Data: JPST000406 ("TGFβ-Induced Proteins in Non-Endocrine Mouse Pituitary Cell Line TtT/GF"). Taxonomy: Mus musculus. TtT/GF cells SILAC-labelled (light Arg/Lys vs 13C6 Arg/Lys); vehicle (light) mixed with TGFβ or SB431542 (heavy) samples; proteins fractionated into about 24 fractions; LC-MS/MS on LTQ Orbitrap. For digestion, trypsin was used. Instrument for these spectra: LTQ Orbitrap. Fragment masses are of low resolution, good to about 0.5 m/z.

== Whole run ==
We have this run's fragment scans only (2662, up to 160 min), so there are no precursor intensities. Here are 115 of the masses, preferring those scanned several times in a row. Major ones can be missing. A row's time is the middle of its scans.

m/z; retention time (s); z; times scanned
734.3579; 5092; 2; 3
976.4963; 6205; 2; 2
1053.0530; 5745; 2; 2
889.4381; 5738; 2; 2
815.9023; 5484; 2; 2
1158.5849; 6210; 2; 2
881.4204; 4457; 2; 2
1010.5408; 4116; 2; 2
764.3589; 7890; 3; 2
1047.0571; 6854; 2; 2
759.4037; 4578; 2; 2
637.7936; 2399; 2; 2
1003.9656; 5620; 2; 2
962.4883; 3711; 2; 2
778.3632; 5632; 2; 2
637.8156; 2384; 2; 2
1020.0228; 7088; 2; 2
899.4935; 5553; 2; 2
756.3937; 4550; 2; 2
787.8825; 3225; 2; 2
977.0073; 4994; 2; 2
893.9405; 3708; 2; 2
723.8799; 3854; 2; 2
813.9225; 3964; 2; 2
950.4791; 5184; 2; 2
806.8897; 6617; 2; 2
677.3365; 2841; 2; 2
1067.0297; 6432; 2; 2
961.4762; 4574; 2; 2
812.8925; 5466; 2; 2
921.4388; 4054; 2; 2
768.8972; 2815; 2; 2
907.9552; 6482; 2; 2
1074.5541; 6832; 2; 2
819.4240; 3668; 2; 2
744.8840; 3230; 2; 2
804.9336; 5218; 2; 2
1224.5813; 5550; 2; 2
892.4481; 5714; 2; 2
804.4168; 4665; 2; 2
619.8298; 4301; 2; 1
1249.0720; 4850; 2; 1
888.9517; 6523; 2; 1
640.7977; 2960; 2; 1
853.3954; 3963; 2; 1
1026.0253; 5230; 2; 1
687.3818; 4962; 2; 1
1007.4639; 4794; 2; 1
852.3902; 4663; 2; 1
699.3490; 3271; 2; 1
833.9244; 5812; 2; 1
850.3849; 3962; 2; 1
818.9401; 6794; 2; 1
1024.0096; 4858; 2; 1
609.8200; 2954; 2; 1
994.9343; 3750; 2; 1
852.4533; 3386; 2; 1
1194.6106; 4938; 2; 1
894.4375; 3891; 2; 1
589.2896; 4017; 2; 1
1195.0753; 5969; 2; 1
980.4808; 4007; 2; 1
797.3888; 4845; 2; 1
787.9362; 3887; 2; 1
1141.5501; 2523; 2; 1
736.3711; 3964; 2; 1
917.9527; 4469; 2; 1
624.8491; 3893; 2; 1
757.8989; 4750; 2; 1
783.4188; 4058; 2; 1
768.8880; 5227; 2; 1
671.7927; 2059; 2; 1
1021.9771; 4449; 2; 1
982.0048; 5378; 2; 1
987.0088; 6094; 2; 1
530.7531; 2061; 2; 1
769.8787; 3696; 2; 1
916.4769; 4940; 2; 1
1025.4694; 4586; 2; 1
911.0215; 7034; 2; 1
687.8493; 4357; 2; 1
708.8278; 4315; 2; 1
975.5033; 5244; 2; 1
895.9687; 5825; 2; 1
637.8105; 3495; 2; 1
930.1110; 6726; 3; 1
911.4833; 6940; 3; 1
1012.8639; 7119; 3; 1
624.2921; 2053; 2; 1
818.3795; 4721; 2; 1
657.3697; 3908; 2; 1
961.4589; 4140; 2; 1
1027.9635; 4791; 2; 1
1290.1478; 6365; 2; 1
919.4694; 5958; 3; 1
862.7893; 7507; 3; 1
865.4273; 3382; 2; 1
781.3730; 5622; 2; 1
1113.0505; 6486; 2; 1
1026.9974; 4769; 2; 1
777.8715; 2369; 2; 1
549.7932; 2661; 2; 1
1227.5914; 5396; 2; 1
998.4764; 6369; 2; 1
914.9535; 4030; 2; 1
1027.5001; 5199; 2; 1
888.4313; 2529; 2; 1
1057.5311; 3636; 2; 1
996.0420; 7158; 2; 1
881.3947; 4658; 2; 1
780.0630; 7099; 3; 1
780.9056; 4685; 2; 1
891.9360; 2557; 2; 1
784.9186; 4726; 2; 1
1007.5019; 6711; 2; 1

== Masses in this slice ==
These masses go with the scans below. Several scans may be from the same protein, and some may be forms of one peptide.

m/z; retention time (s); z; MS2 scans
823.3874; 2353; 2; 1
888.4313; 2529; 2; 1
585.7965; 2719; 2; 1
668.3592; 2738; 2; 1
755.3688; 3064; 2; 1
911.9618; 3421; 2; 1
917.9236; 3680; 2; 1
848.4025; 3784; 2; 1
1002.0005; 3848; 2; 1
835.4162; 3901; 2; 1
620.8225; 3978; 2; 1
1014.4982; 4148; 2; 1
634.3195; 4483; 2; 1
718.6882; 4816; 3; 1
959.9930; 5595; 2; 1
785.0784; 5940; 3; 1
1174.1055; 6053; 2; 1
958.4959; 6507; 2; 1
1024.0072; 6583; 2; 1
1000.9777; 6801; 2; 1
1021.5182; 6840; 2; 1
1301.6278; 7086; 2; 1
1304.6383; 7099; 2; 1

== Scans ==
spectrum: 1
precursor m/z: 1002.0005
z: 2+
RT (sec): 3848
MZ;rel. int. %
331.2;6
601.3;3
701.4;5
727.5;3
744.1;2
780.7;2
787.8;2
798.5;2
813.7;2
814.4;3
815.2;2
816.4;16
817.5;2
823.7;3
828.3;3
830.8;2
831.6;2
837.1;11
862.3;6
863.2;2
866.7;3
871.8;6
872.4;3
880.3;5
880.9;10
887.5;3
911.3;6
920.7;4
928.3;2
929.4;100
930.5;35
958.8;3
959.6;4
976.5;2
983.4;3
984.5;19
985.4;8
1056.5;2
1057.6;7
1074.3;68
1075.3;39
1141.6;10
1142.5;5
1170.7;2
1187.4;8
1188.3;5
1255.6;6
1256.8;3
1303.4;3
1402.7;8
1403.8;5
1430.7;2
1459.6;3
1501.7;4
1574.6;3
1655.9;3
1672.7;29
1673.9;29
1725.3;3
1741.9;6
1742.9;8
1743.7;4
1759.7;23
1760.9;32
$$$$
Best candidate: K[Label:13C(6)]FC[Carbamidomethyl]TTGIDGAMTIWDFK[Label:13C(6)] (35%); else anything else (65%)
Ions assigned:
m/z 601.3: y4
m/z 701.4: b6
m/z 798.5: y6-NH3
m/z 814.4: b7
m/z 911.3: b8-H2O
m/z 929.4: b8
m/z 930.5: b8+i
m/z 1056.5: y9-H2O
m/z 1074.3: y9
m/z 1075.3: y9+i
m/z 1170.7: b11-H2O
m/z 1402.7: b13
m/z 1403.8: b13+i

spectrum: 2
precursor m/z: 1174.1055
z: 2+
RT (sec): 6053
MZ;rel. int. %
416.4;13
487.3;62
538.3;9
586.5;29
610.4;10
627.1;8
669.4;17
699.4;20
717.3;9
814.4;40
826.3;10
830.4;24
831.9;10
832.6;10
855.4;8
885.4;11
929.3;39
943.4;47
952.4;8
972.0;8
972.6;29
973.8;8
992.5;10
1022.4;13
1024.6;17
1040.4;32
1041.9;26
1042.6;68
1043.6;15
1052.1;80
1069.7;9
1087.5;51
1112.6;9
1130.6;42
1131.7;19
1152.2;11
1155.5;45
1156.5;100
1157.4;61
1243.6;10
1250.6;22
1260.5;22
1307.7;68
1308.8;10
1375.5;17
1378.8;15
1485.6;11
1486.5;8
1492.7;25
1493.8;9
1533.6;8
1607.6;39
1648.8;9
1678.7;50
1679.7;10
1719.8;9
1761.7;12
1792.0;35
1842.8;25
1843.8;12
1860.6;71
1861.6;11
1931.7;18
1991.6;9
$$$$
Best candidate: MLPTIIADNAGYDSADLVAQLR (99%)
Ions assigned:
m/z 416.4: y3
m/z 487.3: y4
m/z 538.3: b5-H2O
m/z 586.5: y5
m/z 669.4: b6
m/z 699.4: y6
m/z 814.4: y7
m/z 855.4: b8
m/z 885.4: y8
m/z 952.4: b9-NH3
m/z 972.6: y9
m/z 973.8: y9+i
m/z 1022.4: b10-H2O
m/z 1040.4: b10
m/z 1052.1: y20²⁺
m/z 1087.5: y10
m/z 1243.6: b12-NH3
m/z 1250.6: y11
m/z 1260.5: b12
m/z 1307.7: y12
m/z 1308.8: y12+i
m/z 1375.5: b13
m/z 1378.8: y13
m/z 1492.7: y14
m/z 1493.8: y14+i
m/z 1533.6: b15
m/z 1607.6: y15
m/z 1648.8: b16
m/z 1678.7: y16
m/z 1679.7: y16+i
m/z 1761.7: b17
m/z 1792.0: y17
m/z 1842.8: b18-H2O
m/z 1843.8: b18-H2O+i
m/z 1860.6: b18
m/z 1861.6: b18+i
m/z 1931.7: b19

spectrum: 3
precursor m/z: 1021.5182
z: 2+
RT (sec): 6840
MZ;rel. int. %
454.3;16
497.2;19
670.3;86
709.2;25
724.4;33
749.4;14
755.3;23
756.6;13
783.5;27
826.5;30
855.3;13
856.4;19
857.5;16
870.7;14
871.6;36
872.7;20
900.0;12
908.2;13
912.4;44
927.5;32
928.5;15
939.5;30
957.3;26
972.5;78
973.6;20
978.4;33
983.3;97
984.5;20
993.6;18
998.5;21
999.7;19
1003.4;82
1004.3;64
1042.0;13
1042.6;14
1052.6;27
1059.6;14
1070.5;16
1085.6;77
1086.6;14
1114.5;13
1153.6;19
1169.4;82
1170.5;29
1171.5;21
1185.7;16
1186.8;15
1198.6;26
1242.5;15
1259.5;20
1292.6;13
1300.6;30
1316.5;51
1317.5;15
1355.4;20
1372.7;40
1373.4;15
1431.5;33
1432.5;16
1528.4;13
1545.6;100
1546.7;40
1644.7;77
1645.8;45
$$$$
Best candidate: LNAVVNDFWAEISESVDK[Label:13C(6)] (99%)
Ions assigned:
m/z 497.2: b5
m/z 670.3: y6
m/z 709.2: b7-NH3
m/z 783.5: y7
m/z 855.3: b8-H2O
m/z 856.4: b8-NH3
m/z 912.4: y8
m/z 983.3: y9
m/z 984.5: y9+i
m/z 1059.6: b9
m/z 1169.4: y10
m/z 1170.5: y10+i
m/z 1242.5: b11-NH3
m/z 1259.5: b11
m/z 1316.5: y11
m/z 1317.5: y11+i
m/z 1372.7: b12
m/z 1431.5: y12
m/z 1432.5: y12+i
m/z 1545.6: y13
m/z 1546.7: y13+i
m/z 1644.7: y14
m/z 1645.8: y14+i

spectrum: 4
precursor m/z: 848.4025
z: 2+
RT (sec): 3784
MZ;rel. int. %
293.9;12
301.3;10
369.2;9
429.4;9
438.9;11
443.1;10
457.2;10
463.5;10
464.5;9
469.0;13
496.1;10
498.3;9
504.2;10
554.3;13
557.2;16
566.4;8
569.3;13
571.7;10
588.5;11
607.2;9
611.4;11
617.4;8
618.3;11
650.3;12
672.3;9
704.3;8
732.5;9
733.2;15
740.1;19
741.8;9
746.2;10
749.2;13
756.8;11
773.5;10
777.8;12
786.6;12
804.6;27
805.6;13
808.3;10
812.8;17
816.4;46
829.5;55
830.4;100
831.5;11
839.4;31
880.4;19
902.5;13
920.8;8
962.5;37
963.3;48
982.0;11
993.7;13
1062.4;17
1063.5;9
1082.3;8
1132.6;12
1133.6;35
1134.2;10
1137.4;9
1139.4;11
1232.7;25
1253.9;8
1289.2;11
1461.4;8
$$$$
Best candidate: YDGQVAVFGSDFQEK[Label:13C(6)] (99%)
Ions assigned:
m/z 557.2: y4
m/z 672.3: y5
m/z 733.2: b7
m/z 816.4: y7
m/z 839.4: parent-H2O²⁺
m/z 880.4: b8
m/z 963.3: y8
m/z 1062.4: y9
m/z 1063.5: y9+i
m/z 1133.6: y10
m/z 1139.4: b11
m/z 1232.7: y11

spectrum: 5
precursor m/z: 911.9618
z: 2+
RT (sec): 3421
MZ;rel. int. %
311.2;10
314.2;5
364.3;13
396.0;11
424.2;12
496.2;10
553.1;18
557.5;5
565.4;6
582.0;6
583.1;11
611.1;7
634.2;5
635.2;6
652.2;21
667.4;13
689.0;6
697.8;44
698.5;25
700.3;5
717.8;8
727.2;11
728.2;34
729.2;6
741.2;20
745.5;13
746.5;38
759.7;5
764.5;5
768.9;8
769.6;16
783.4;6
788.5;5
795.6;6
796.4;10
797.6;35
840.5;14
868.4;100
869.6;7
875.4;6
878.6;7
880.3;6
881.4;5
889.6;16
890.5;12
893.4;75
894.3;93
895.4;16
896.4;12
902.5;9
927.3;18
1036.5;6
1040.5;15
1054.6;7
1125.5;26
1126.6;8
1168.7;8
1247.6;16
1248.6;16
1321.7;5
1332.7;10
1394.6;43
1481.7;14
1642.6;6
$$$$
Best candidate: VEISPEQLSAASTEAER[Label:13C(6)] (99%)
Ions assigned:
m/z 314.2: a3
m/z 364.3: y3-NH3
m/z 611.1: y5
m/z 689.0: y13-H2O²⁺
m/z 697.8: y13²⁺
m/z 741.2: y14²⁺
m/z 769.6: y7
m/z 783.4: b7
m/z 840.5: y8
m/z 878.6: b8-H2O
m/z 927.3: y9
m/z 1036.5: b10-H2O
m/z 1040.5: y10
m/z 1054.6: b10
m/z 1125.5: b11
m/z 1126.6: b11+i
m/z 1168.7: y11
m/z 1394.6: y13
m/z 1481.7: y14
m/z 1642.6: b16

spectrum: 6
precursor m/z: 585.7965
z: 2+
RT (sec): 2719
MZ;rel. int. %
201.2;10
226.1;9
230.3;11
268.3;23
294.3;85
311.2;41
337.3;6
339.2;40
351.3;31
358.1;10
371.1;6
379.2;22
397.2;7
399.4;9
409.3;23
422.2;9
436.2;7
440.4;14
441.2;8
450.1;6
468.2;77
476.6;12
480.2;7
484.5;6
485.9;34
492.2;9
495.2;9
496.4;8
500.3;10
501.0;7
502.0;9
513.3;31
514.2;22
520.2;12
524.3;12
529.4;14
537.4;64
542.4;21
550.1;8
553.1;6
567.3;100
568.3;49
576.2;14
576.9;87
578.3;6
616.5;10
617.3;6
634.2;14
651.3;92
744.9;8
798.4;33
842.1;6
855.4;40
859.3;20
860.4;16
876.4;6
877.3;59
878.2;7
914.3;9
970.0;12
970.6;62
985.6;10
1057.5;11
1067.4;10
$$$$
Best candidate: LSDGFNGADLR[Label:13C(6)] (99%)
Ions assigned:
m/z 201.2: b2
m/z 294.3: y2
m/z 409.3: y3
m/z 480.2: y4
m/z 485.9: y9²⁺
m/z 520.2: b5
m/z 529.4: y10²⁺
m/z 537.4: y5
m/z 576.9: parent-H2O²⁺
m/z 634.2: b6
m/z 651.3: y6
m/z 798.4: y7
m/z 855.4: y8
m/z 859.3: b9-H2O
m/z 877.3: b9
m/z 878.2: b9+i
m/z 970.6: y9
m/z 1057.5: y10

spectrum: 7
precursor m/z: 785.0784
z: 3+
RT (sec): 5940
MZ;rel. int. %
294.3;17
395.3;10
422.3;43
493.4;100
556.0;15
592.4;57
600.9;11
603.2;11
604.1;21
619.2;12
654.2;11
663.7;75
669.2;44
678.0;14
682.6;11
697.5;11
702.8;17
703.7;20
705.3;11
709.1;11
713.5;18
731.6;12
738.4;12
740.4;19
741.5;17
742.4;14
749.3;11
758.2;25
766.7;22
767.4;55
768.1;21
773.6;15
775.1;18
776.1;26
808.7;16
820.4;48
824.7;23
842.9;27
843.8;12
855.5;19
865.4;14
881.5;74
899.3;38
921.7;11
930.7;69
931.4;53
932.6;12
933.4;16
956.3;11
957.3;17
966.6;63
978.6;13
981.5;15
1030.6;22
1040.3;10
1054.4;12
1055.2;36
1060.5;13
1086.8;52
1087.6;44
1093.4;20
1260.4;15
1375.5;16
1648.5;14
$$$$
Relative to scan 2, this peptide measures about 6.02 Da heavier. Recurring here: that scan's b6, b8, b10 and b13. Shifted by that mass: scan 2's y3 to 422.3, y4 to 493.4, y5 to 592.4, y6 to 705.3, y7 to 820.4.
Best candidate: MLPTIIADNAGYDSADLVAQLR[Label:13C(6)] (99%)
Ions assigned:
m/z 294.3: y2
m/z 422.3: y3
m/z 493.4: y4
m/z 592.4: y5
m/z 669.2: b6
m/z 705.3: y6
m/z 740.4: b7
m/z 767.4: b15²⁺
m/z 820.4: y7
m/z 824.7: b16²⁺
m/z 842.9: y16²⁺
m/z 855.5: b8
m/z 881.5: b17²⁺
m/z 899.3: y17²⁺
m/z 930.7: b18²⁺
m/z 956.3: y18²⁺
m/z 966.6: b19²⁺
m/z 978.6: y9
m/z 1030.6: b20²⁺
m/z 1040.3: b10
m/z 1055.2: y20²⁺
m/z 1086.8: b21²⁺
m/z 1093.4: y10
m/z 1375.5: b13

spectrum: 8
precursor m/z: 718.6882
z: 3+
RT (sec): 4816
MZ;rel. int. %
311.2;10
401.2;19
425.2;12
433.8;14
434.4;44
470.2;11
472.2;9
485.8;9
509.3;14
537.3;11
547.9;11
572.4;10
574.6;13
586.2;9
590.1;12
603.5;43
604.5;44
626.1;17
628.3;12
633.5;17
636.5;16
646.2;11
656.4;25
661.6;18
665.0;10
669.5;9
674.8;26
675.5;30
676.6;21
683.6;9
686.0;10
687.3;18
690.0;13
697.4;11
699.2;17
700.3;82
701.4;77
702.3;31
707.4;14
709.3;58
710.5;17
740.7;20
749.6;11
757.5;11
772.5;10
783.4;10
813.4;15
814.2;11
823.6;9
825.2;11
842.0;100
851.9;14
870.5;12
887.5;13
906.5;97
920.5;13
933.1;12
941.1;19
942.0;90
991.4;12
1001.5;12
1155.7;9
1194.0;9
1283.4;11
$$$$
Best candidate: GDVAEGDLIEHFSQFGAVEK[Label:13C(6)] (99%)
Ions assigned:
m/z 472.2: b5
m/z 509.3: y5
m/z 633.5: b12-H2O²⁺
m/z 656.4: y6
m/z 661.6: y18³⁺
m/z 686.0: b13²⁺
m/z 699.2: y12²⁺
m/z 757.5: b8
m/z 813.4: y14²⁺
m/z 823.6: b15²⁺
m/z 842.0: y15²⁺
m/z 851.9: b16²⁺
m/z 870.5: b9
m/z 887.5: b17²⁺
m/z 906.5: y16²⁺
m/z 942.0: y17²⁺
m/z 991.4: y18²⁺
m/z 1001.5: b19²⁺ or y9-NH3
m/z 1155.7: y10

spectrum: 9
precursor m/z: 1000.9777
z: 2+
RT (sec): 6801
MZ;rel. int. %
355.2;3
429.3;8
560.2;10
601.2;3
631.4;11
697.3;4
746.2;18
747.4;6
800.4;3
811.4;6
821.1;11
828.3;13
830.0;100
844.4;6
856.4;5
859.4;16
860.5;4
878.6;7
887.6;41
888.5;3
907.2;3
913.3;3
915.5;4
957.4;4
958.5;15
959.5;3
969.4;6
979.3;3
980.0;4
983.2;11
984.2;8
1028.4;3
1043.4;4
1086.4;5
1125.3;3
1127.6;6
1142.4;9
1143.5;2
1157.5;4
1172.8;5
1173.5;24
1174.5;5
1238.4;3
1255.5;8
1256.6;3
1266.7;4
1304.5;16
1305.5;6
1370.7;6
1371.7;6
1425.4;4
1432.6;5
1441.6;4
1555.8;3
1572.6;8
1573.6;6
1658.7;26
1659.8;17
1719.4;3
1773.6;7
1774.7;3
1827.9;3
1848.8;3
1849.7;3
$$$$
Best candidate: NLDPEQMSQVLDAMFEK[Label:13C(6)] (99%)
Ions assigned:
m/z 560.2: y4
m/z 631.4: y5
m/z 697.3: b6
m/z 746.2: y6
m/z 747.4: y6+i
m/z 800.4: a7
m/z 811.4: b7-NH3
m/z 828.3: b7
m/z 830.0: y14²⁺
m/z 859.4: y7
m/z 860.5: y7+i
m/z 887.6: y15²⁺
m/z 958.5: y8
m/z 959.5: y8+i
m/z 1043.4: b9
m/z 1086.4: y9
m/z 1125.3: b10-NH3
m/z 1142.4: b10
m/z 1143.5: b10+i
m/z 1173.5: y10
m/z 1174.5: y10+i
m/z 1238.4: b11-NH3
m/z 1255.5: b11
m/z 1256.6: b11+i
m/z 1304.5: y11
m/z 1305.5: y11+i
m/z 1370.7: b12
m/z 1371.7: b12+i
m/z 1432.6: y12
m/z 1441.6: b13
m/z 1555.8: b14-NH3
m/z 1572.6: b14
m/z 1573.6: b14+i
m/z 1658.7: y14
m/z 1659.8: y14+i
m/z 1773.6: y15
m/z 1774.7: y15+i
m/z 1848.8: b16
m/z 1849.7: b16+i

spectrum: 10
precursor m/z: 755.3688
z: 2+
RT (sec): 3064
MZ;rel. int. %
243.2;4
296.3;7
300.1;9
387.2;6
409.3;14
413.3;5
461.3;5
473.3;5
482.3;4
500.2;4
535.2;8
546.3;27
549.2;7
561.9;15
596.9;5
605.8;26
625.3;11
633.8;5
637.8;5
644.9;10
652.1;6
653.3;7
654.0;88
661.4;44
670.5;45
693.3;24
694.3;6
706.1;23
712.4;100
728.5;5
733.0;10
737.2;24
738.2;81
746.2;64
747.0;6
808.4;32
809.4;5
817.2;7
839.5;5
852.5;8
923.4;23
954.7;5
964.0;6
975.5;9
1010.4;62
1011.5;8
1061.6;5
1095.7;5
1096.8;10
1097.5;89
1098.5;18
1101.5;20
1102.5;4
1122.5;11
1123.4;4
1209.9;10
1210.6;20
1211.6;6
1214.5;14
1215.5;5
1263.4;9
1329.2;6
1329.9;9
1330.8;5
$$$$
Best candidate: VAELSSDDFHLDR[Label:13C(6)] (99%)
Ions assigned:
m/z 296.3: y2
m/z 300.1: b3
m/z 409.3: y3
m/z 413.3: b4
m/z 482.3: b5-H2O
m/z 500.2: b5
m/z 546.3: y4
m/z 549.2: y9²⁺
m/z 605.8: y10²⁺
m/z 661.4: y11-H2O²⁺
m/z 670.5: y11²⁺
m/z 693.3: y5
m/z 694.3: y5+i
m/z 706.1: y12²⁺
m/z 746.2: parent-H2O²⁺
m/z 808.4: y6
m/z 809.4: y6+i
m/z 923.4: y7
m/z 1010.4: y8
m/z 1011.5: y8+i
m/z 1097.5: y9
m/z 1098.5: y9+i
m/z 1101.5: b10
m/z 1102.5: b10+i
m/z 1210.6: y10
m/z 1211.6: y10+i
m/z 1214.5: b11
m/z 1215.5: b11+i

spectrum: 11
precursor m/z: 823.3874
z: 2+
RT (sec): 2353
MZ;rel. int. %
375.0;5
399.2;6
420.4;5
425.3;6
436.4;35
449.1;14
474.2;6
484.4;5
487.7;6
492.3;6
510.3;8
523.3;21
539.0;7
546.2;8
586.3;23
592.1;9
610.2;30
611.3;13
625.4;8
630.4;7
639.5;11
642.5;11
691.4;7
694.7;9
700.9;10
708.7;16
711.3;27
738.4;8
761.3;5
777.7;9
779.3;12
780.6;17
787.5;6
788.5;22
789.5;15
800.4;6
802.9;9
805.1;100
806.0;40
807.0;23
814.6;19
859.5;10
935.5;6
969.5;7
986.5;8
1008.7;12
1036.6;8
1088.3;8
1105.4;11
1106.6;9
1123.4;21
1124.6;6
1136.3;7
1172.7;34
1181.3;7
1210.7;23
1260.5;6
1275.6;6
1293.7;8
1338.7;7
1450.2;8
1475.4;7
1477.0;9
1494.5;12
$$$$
Best candidate: AVDTSGEQFTSSPGEK[Label:13C(6)] (99%)
Ions assigned:
m/z 436.4: y4
m/z 474.2: b5
m/z 523.3: y5
m/z 610.2: y6
m/z 611.3: y6+i
m/z 630.4: y12²⁺
m/z 642.5: b7-H2O
m/z 711.3: y7
m/z 738.4: y14²⁺
m/z 788.5: b8
m/z 814.6: parent-H2O²⁺
m/z 935.5: b9
m/z 969.5: y9-NH3
m/z 986.5: y9
m/z 1036.6: b10
m/z 1105.4: b11-H2O
m/z 1123.4: b11
m/z 1124.6: b11+i
m/z 1172.7: y11
m/z 1210.7: b12

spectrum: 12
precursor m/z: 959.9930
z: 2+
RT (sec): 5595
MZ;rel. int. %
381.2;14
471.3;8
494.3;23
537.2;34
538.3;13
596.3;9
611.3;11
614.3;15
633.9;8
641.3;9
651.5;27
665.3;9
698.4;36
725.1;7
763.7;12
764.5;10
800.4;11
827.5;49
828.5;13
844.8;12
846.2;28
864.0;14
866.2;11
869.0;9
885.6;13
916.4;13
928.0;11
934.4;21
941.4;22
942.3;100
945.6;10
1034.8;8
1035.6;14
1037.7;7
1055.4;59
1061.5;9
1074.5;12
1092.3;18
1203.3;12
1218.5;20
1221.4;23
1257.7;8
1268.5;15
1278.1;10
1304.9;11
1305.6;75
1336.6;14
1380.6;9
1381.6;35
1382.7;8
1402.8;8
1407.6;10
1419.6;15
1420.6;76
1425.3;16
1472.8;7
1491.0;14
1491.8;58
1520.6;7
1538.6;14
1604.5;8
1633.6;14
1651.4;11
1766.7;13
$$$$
Best candidate: LGGSLADSYLDEGFLLDK[Label:13C(6)] (99%)
Ions assigned:
m/z 381.2: y3
m/z 471.3: a6
m/z 494.3: y4
m/z 596.3: b7-H2O
m/z 614.3: b7
m/z 641.3: y5
m/z 698.4: y6
m/z 827.5: y7
m/z 828.5: y7+i
m/z 846.2: b9-H2O or y15²⁺
m/z 942.3: y8
m/z 1037.7: y9-H2O
m/z 1055.4: y9
m/z 1074.5: b11-H2O
m/z 1092.3: b11
m/z 1218.5: y10
m/z 1221.4: b12
m/z 1305.6: y11
m/z 1402.8: y12-H2O
m/z 1407.6: b14-H2O
m/z 1420.6: y12
m/z 1491.8: y13
m/z 1520.6: b15-H2O
m/z 1538.6: b15
m/z 1633.6: b16-H2O
m/z 1766.7: b17

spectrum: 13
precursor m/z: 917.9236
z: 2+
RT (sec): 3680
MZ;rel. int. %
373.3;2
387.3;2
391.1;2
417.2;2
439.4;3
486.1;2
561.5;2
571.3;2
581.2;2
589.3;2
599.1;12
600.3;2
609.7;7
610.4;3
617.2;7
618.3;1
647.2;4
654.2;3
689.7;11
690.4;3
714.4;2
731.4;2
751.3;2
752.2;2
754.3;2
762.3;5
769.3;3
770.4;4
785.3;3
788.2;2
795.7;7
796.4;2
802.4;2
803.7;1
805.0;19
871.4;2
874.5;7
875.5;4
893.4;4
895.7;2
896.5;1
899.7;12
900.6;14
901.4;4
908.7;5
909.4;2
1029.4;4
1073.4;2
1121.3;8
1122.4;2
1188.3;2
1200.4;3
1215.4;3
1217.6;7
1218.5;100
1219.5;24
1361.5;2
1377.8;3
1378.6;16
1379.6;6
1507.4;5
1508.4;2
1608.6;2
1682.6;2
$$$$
Best candidate: LLTEC[Carbamidomethyl]PPMMDTEYTK[Label:13C(6)] (99%)
Ions assigned:
m/z 417.2: y3
m/z 599.1: b5-H2O
m/z 609.7: y10²⁺
m/z 617.2: b5
m/z 618.3: b5+i
m/z 647.2: y5
m/z 689.7: y11²⁺
m/z 762.3: y6
m/z 805.0: y13²⁺
m/z 893.4: y7
m/z 1073.4: b9
m/z 1121.3: y9
m/z 1122.4: y9+i
m/z 1200.4: y10-H2O
m/z 1218.5: y10
m/z 1219.5: y10+i
m/z 1378.6: y11
m/z 1379.6: y11+i
m/z 1608.6: y13
m/z 1682.6: b14

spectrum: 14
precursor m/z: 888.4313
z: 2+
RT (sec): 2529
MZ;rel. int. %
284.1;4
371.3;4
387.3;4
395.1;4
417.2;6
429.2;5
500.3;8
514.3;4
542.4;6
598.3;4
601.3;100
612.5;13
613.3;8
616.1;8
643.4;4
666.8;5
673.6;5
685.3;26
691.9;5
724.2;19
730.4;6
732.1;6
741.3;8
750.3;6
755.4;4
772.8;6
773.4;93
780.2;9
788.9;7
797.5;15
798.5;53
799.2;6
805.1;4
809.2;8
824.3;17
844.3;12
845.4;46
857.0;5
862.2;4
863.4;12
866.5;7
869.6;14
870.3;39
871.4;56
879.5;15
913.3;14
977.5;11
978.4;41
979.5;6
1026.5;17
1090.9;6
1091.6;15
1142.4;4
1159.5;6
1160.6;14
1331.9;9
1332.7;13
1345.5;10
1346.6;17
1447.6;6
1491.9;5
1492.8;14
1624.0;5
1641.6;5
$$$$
Best candidate: GAAEDGDK[Label:13C(6)]LDIGNTEMK[Label:13C(6)] (99%)
Ions assigned:
m/z 284.1: y2
m/z 395.1: y3-H2O
m/z 514.3: y4
m/z 598.3: b7-H2O
m/z 616.1: b7
m/z 666.8: y12²⁺
m/z 685.3: y6
m/z 724.2: y13²⁺
m/z 750.3: b8
m/z 788.9: y14²⁺
m/z 798.5: y7
m/z 824.3: y15²⁺
m/z 845.4: b9-H2O
m/z 863.4: b9
m/z 879.5: parent-H2O²⁺
m/z 913.3: y8
m/z 978.4: b10
m/z 979.5: b10+i
m/z 1026.5: y9
m/z 1091.6: b11
m/z 1160.6: y10
m/z 1332.7: y12
m/z 1345.5: b14-H2O
m/z 1346.6: b14-NH3
m/z 1447.6: y13
m/z 1492.8: b15

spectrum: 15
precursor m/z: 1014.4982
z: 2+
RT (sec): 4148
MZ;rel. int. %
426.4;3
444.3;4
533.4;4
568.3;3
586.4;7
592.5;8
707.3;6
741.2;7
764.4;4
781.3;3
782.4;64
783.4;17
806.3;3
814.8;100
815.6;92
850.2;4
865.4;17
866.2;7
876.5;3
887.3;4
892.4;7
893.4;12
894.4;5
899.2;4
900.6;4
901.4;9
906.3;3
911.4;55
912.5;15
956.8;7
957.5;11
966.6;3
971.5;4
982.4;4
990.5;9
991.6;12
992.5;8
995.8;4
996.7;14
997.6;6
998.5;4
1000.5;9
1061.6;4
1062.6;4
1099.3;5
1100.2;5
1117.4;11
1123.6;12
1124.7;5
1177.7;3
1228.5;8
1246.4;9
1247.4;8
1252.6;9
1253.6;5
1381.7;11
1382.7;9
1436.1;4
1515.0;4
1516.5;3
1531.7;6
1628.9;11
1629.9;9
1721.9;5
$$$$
Best candidate: DTSEDVEELVEPVAAHGPK[Label:13C(6)] (99%)
Ions assigned:
m/z 444.3: y4
m/z 568.3: y6-H2O
m/z 586.4: y6
m/z 764.4: y8-H2O
m/z 782.4: y8
m/z 783.4: y8+i
m/z 887.3: b8-H2O
m/z 893.4: y9-H2O
m/z 906.3: y17²⁺
m/z 911.4: y9
m/z 912.5: y9+i
m/z 1000.5: b9-H2O
m/z 1117.4: b10
m/z 1123.6: y11
m/z 1124.7: y11+i
m/z 1228.5: b11-H2O
m/z 1246.4: b11
m/z 1247.4: b11+i
m/z 1252.6: y12
m/z 1253.6: y12+i
m/z 1381.7: y13
m/z 1382.7: y13+i
m/z 1721.9: b16

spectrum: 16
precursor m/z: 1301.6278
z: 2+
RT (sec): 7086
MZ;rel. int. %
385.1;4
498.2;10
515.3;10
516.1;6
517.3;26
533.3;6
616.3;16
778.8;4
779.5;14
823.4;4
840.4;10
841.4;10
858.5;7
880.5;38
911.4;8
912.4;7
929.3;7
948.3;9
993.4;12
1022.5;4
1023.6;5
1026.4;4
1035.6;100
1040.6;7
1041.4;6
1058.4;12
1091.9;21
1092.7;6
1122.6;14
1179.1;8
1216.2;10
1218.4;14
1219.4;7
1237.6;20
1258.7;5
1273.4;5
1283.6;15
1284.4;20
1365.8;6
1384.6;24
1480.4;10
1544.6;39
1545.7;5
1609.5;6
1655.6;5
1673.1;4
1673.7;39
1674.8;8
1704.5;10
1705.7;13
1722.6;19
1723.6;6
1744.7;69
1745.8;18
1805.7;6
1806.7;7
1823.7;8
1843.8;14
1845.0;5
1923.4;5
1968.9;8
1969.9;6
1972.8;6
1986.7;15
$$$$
Best candidate: GNFTLPEVAEC[Carbamidomethyl]FDEITYVELQK (99%)
Ions assigned:
m/z 515.3: b5-H2O
m/z 517.3: y4
m/z 533.3: b5
m/z 616.3: y5
m/z 779.5: y6
m/z 840.4: b8-H2O
m/z 858.5: b8
m/z 880.5: y7
m/z 911.4: b9-H2O
m/z 929.3: b9
m/z 993.4: y8
m/z 1026.4: y17-H2O²⁺
m/z 1035.6: y17²⁺
m/z 1040.6: b10-H2O
m/z 1058.4: b10
m/z 1091.9: y18²⁺
m/z 1122.6: y9
m/z 1216.2: y20²⁺
m/z 1218.4: b11
m/z 1219.4: b11+i
m/z 1237.6: y10
m/z 1384.6: y11
m/z 1480.4: b13
m/z 1544.6: y12
m/z 1545.7: y12+i
m/z 1609.5: b14
m/z 1655.6: y13-H2O
m/z 1673.7: y13
m/z 1674.8: y13+i
m/z 1704.5: b15-H2O
m/z 1705.7: b15-NH3
m/z 1722.6: b15
m/z 1723.6: b15+i
m/z 1744.7: y14
m/z 1745.8: y14+i
m/z 1805.7: b16-H2O
m/z 1806.7: b16-NH3
m/z 1823.7: b16
m/z 1843.8: y15
m/z 1968.9: b17-H2O
m/z 1972.8: y16
m/z 1986.7: b17

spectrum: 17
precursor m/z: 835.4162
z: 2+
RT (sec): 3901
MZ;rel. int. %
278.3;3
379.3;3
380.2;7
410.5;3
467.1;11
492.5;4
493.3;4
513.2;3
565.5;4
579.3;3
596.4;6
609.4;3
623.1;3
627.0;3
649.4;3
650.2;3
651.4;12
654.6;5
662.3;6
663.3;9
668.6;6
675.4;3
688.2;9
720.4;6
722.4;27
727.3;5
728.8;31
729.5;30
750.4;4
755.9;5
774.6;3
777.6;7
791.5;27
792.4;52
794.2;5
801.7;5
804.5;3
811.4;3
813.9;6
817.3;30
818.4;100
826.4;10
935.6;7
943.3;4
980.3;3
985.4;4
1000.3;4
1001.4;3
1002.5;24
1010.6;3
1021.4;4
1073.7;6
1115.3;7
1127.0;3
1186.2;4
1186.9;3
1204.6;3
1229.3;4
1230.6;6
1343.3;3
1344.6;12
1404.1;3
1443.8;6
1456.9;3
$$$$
Best candidate: ILVDNLC[Carbamidomethyl]DMETVNK[Label:13C(6)] (99%)
Ions assigned:
m/z 467.1: y4
m/z 579.3: y5-NH3
m/z 596.4: y5
m/z 651.4: b6-NH3
m/z 722.4: y12²⁺
m/z 727.3: y6
m/z 811.4: b7-NH3
m/z 826.4: parent-H2O²⁺
m/z 943.3: b8
m/z 985.4: y8-NH3
m/z 1002.5: y8
m/z 1344.6: y11
m/z 1443.8: y12

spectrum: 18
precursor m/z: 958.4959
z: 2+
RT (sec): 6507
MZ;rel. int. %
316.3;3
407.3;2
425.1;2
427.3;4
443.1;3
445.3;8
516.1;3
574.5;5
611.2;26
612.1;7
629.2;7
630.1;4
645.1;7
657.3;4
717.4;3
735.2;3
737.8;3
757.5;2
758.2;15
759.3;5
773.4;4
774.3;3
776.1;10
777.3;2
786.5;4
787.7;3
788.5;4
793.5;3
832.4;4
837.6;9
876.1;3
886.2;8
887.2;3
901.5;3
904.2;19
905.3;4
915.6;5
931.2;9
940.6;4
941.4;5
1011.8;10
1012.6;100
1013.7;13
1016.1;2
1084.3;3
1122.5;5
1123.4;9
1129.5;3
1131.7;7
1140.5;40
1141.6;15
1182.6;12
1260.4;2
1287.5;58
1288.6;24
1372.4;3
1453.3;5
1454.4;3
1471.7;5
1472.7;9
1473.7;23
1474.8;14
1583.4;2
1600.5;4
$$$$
Best candidate: EISLWFQPEELVEYK[Label:13C(6)] (99%)
Ions assigned:
m/z 316.3: y2
m/z 425.1: b4-H2O
m/z 443.1: b4
m/z 445.3: y3
m/z 611.2: b5-H2O
m/z 612.1: b5-H2O+i
m/z 629.2: b5
m/z 630.1: b5+i
m/z 657.3: y5
m/z 758.2: b6-H2O
m/z 759.3: b6-H2O+i
m/z 776.1: b6
m/z 777.3: b6+i
m/z 837.6: y13²⁺
m/z 886.2: b7-H2O
m/z 904.2: b7
m/z 905.3: b7+i
m/z 1012.6: y8
m/z 1013.7: y8+i
m/z 1122.5: y9-H2O
m/z 1123.4: y9-NH3
m/z 1140.5: y9
m/z 1141.6: y9+i
m/z 1287.5: y10
m/z 1288.6: y10+i
m/z 1372.4: b11
m/z 1471.7: b12
m/z 1473.7: y11
m/z 1474.8: y11+i
m/z 1600.5: b13

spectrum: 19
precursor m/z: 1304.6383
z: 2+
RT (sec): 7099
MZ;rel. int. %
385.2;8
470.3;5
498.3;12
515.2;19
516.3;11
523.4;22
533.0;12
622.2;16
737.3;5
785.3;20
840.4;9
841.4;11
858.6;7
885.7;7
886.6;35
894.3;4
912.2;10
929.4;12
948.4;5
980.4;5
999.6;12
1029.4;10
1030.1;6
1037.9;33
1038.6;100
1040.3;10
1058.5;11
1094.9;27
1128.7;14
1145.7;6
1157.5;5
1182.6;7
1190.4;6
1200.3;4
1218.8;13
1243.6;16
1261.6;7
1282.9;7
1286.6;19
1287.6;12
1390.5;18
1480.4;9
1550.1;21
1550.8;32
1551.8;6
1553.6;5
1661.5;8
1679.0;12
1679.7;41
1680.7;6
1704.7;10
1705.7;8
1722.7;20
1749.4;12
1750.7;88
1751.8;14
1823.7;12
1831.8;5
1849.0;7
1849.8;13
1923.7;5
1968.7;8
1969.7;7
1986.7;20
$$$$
Relative to scan 16, the neutral mass is about 6.02 Da heavier. Recurring here: that scan's b5, b8, b9, b10, b13, b15, b16 and b17. Moved by the same mass: that scan's y4 to 523.4, y5 to 622.2, y6 to 785.3, y7 to 886.6, y8 to 999.6.
Best candidate: GNFTLPEVAEC[Carbamidomethyl]FDEITYVELQK[Label:13C(6)] (99%)
Ions assigned:
m/z 515.2: b5-H2O
m/z 523.4: y4
m/z 533.0: b5
m/z 622.2: y5
m/z 785.3: y6
m/z 840.4: b8-H2O or y13²⁺
m/z 841.4: b8-NH3
m/z 858.6: b8
m/z 886.6: y7
m/z 912.2: b9-NH3
m/z 929.4: b9
m/z 999.6: y8
m/z 1029.4: y17-H2O²⁺
m/z 1038.6: y17²⁺
m/z 1040.3: b10-H2O
m/z 1058.5: b10
m/z 1094.9: y18²⁺
m/z 1128.7: y9
m/z 1145.7: y19²⁺
m/z 1190.4: a11
m/z 1200.3: b11-H2O
m/z 1243.6: y10
m/z 1390.5: y11
m/z 1480.4: b13
m/z 1550.8: y12
m/z 1551.8: y12+i
m/z 1679.7: y13
m/z 1680.7: y13+i
m/z 1704.7: b15-H2O
m/z 1722.7: b15
m/z 1750.7: y14
m/z 1751.8: y14+i
m/z 1823.7: b16
m/z 1831.8: y15-H2O
m/z 1849.8: y15
m/z 1968.7: b17-H2O
m/z 1986.7: b17

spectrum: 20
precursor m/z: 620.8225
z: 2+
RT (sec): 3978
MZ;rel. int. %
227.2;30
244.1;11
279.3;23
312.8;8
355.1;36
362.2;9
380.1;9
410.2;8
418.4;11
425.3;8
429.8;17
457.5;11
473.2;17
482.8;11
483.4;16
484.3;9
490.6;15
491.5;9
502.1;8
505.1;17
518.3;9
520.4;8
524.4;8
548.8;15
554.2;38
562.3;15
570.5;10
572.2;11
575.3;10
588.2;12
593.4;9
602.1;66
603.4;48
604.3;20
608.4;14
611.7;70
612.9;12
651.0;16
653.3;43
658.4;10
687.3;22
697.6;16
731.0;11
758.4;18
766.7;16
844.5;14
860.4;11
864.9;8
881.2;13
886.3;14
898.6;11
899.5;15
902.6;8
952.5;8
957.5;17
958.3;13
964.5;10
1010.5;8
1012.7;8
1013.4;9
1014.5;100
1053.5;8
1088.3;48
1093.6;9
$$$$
Best candidate: LIDDMVAQAMK[Label:13C(6)] (99%)
Ions assigned:
m/z 227.2: b2
m/z 355.1: y3
m/z 483.4: y4
m/z 554.2: y5
m/z 588.2: b5
m/z 611.7: parent-H2O²⁺
m/z 653.3: y6
m/z 687.3: b6
m/z 758.4: b7
m/z 886.3: b8
m/z 899.5: y8
m/z 957.5: b9
m/z 958.3: b9+i
m/z 1014.5: y9
m/z 1088.3: b10

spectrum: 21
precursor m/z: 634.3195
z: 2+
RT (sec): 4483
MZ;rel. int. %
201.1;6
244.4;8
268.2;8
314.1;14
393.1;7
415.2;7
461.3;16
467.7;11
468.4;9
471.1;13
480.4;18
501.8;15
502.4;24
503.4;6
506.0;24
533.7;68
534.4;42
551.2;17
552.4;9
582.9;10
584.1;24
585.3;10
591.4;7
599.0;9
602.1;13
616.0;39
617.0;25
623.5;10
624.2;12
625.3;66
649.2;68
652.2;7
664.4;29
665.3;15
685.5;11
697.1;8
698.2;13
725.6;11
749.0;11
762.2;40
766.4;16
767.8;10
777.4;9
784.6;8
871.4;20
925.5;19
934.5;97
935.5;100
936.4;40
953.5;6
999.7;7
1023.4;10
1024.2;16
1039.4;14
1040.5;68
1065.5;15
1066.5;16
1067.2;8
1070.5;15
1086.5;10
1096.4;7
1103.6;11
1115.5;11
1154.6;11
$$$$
Best candidate: LNDYIFSFDK[Label:13C(6)] (99%)
Ions assigned:
m/z 268.2: y2
m/z 415.2: y3
m/z 506.0: b4
m/z 591.4: a5
m/z 625.3: parent-H2O²⁺
m/z 649.2: y5
m/z 762.2: y6
m/z 766.4: b6
m/z 925.5: y7
m/z 1023.4: y8-NH3
m/z 1040.5: y8
m/z 1115.5: b9
m/z 1154.6: y9

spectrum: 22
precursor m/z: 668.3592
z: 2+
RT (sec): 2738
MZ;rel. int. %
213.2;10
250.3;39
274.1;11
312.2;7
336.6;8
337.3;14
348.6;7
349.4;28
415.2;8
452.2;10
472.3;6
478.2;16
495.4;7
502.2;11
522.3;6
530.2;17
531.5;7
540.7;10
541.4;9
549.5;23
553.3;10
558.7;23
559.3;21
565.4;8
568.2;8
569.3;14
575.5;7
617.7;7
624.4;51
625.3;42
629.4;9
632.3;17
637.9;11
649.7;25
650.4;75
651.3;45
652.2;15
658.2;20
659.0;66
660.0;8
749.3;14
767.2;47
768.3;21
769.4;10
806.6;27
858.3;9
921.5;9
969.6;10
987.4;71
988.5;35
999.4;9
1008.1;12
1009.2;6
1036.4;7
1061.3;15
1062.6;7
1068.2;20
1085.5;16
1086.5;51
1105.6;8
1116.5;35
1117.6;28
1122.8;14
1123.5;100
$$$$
Best candidate: LVDSDGSLAEVPK[Label:13C(6)] (99%)
Ions assigned:
m/z 213.2: b2
m/z 250.3: y2
m/z 349.4: y3
m/z 415.2: b4
m/z 478.2: y4
m/z 502.2: a5
m/z 530.2: b5
m/z 531.5: y5-H2O
m/z 549.5: y5
m/z 569.3: b6-H2O
m/z 659.0: parent-H2O²⁺
m/z 749.3: y7
m/z 806.6: y8
m/z 858.3: b9
m/z 921.5: y9
m/z 969.6: b10-H2O
m/z 987.4: b10
m/z 988.5: b10+i
m/z 1086.5: b11
m/z 1105.6: y11-H2O
m/z 1123.5: y11

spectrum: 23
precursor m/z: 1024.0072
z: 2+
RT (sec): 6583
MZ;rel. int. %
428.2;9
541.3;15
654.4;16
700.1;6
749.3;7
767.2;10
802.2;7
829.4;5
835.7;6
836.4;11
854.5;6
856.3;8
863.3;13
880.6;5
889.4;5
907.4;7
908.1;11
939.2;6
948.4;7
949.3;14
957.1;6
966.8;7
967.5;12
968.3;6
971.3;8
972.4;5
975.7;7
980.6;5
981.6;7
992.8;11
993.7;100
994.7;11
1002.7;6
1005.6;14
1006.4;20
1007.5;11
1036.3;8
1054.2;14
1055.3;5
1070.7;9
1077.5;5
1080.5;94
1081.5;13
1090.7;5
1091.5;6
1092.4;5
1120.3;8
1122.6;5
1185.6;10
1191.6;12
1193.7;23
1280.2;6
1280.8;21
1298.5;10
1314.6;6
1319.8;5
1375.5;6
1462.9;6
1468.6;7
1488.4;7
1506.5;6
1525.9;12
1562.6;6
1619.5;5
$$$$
Best candidate: MLMEDFSLSPEIILSC[Carbamidomethyl]R[Label:13C(6)] (99%)
Ions assigned:
m/z 428.2: y3
m/z 541.3: y4
m/z 654.4: y5
m/z 749.3: b6-H2O
m/z 767.2: b6
m/z 836.4: b7-H2O
m/z 854.5: b7
m/z 949.3: b8-H2O
m/z 967.5: b8
m/z 968.3: b8+i
m/z 993.7: y8
m/z 994.7: y8+i
m/z 1036.3: b9-H2O
m/z 1054.2: b9
m/z 1055.3: b9+i
m/z 1080.5: y9
m/z 1081.5: y9+i
m/z 1193.7: y10
m/z 1280.8: y11
m/z 1375.5: b12-H2O
m/z 1506.5: b13
m/z 1525.9: y13-NH3

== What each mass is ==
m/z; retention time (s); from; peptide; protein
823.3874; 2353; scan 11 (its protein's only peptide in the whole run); AVDTSGEQFTSSPGEK[Label:13C(6)]; Poglut2 (rests on one peptide)
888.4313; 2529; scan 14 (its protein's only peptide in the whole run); GAAEDGDK[Label:13C(6)]LDIGNTEMK[Label:13C(6)]; Bcap31 (rests on one peptide)
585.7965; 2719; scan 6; LSDGFNGADLR[Label:13C(6)]; Psmc6
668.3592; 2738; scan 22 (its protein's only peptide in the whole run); LVDSDGSLAEVPK[Label:13C(6)]; Steap3 (rests on one peptide)
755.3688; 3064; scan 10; VAELSSDDFHLDR[Label:13C(6)]; Glg1
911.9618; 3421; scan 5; VEISPEQLSAASTEAER[Label:13C(6)]; Brcc3
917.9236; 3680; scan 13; LLTEC[Carbamidomethyl]PPMMDTEYTK[Label:13C(6)]; Cse1l
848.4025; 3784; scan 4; YDGQVAVFGSDFQEK[Label:13C(6)]; Uba1
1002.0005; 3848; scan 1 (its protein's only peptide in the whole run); K[Label:13C(6)]FC[Carbamidomethyl]TTGIDGAMTIWDFK[Label:13C(6)] (only a guess); Arpc1a, if the peptide is right (rests on one peptide)
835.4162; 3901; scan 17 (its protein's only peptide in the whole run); ILVDNLC[Carbamidomethyl]DMETVNK[Label:13C(6)]; Ppp1r12a (rests on one peptide)
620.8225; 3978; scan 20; LIDDMVAQAMK[Label:13C(6)]; Idh1
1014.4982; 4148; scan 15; DTSEDVEELVEPVAAHGPK[Label:13C(6)]; Psmd1
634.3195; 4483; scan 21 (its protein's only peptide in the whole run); LNDYIFSFDK[Label:13C(6)]; Rars1 (rests on one peptide)
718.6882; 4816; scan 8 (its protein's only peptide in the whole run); GDVAEGDLIEHFSQFGAVEK[Label:13C(6)]; Hnrnpa0 (rests on one peptide)
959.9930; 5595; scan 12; LGGSLADSYLDEGFLLDK[Label:13C(6)]; Cct2
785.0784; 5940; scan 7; MLPTIIADNAGYDSADLVAQLR[Label:13C(6)]; Cct2
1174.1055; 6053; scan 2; MLPTIIADNAGYDSADLVAQLR; Cct2
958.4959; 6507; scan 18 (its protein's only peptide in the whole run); EISLWFQPEELVEYK[Label:13C(6)]; Nme1 (rests on one peptide)
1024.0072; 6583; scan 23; MLMEDFSLSPEIILSC[Carbamidomethyl]R[Label:13C(6)]; Glg1
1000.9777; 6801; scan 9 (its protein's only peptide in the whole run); NLDPEQMSQVLDAMFEK[Label:13C(6)]; Prkar2b (rests on one peptide)
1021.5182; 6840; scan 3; LNAVVNDFWAEISESVDK[Label:13C(6)]; Psmd1
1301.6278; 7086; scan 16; GNFTLPEVAEC[Carbamidomethyl]FDEITYVELQK; Hnrnpu
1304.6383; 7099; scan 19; GNFTLPEVAEC[Carbamidomethyl]FDEITYVELQK[Label:13C(6)]; Hnrnpu

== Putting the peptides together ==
- Scans 2, 7 and 12: 2 peptides of T-complex protein 1 subunit beta (Cct2, P80314). These scans cover residues 205-222 and 445-466 of its 535 residues.
- Scans 3 and 15: 2 peptides of 26S proteasome non-ATPase regulatory subunit 1 (Psmd1, Q3TXS7). These scans cover residues 27-44 and 916-934 of its 953 residues.
- Scans 10 and 23: 2 peptides of Golgi apparatus protein 1 (Glg1, Q61543). These scans cover residues 294-306 and 425-441 of its 1175 residues.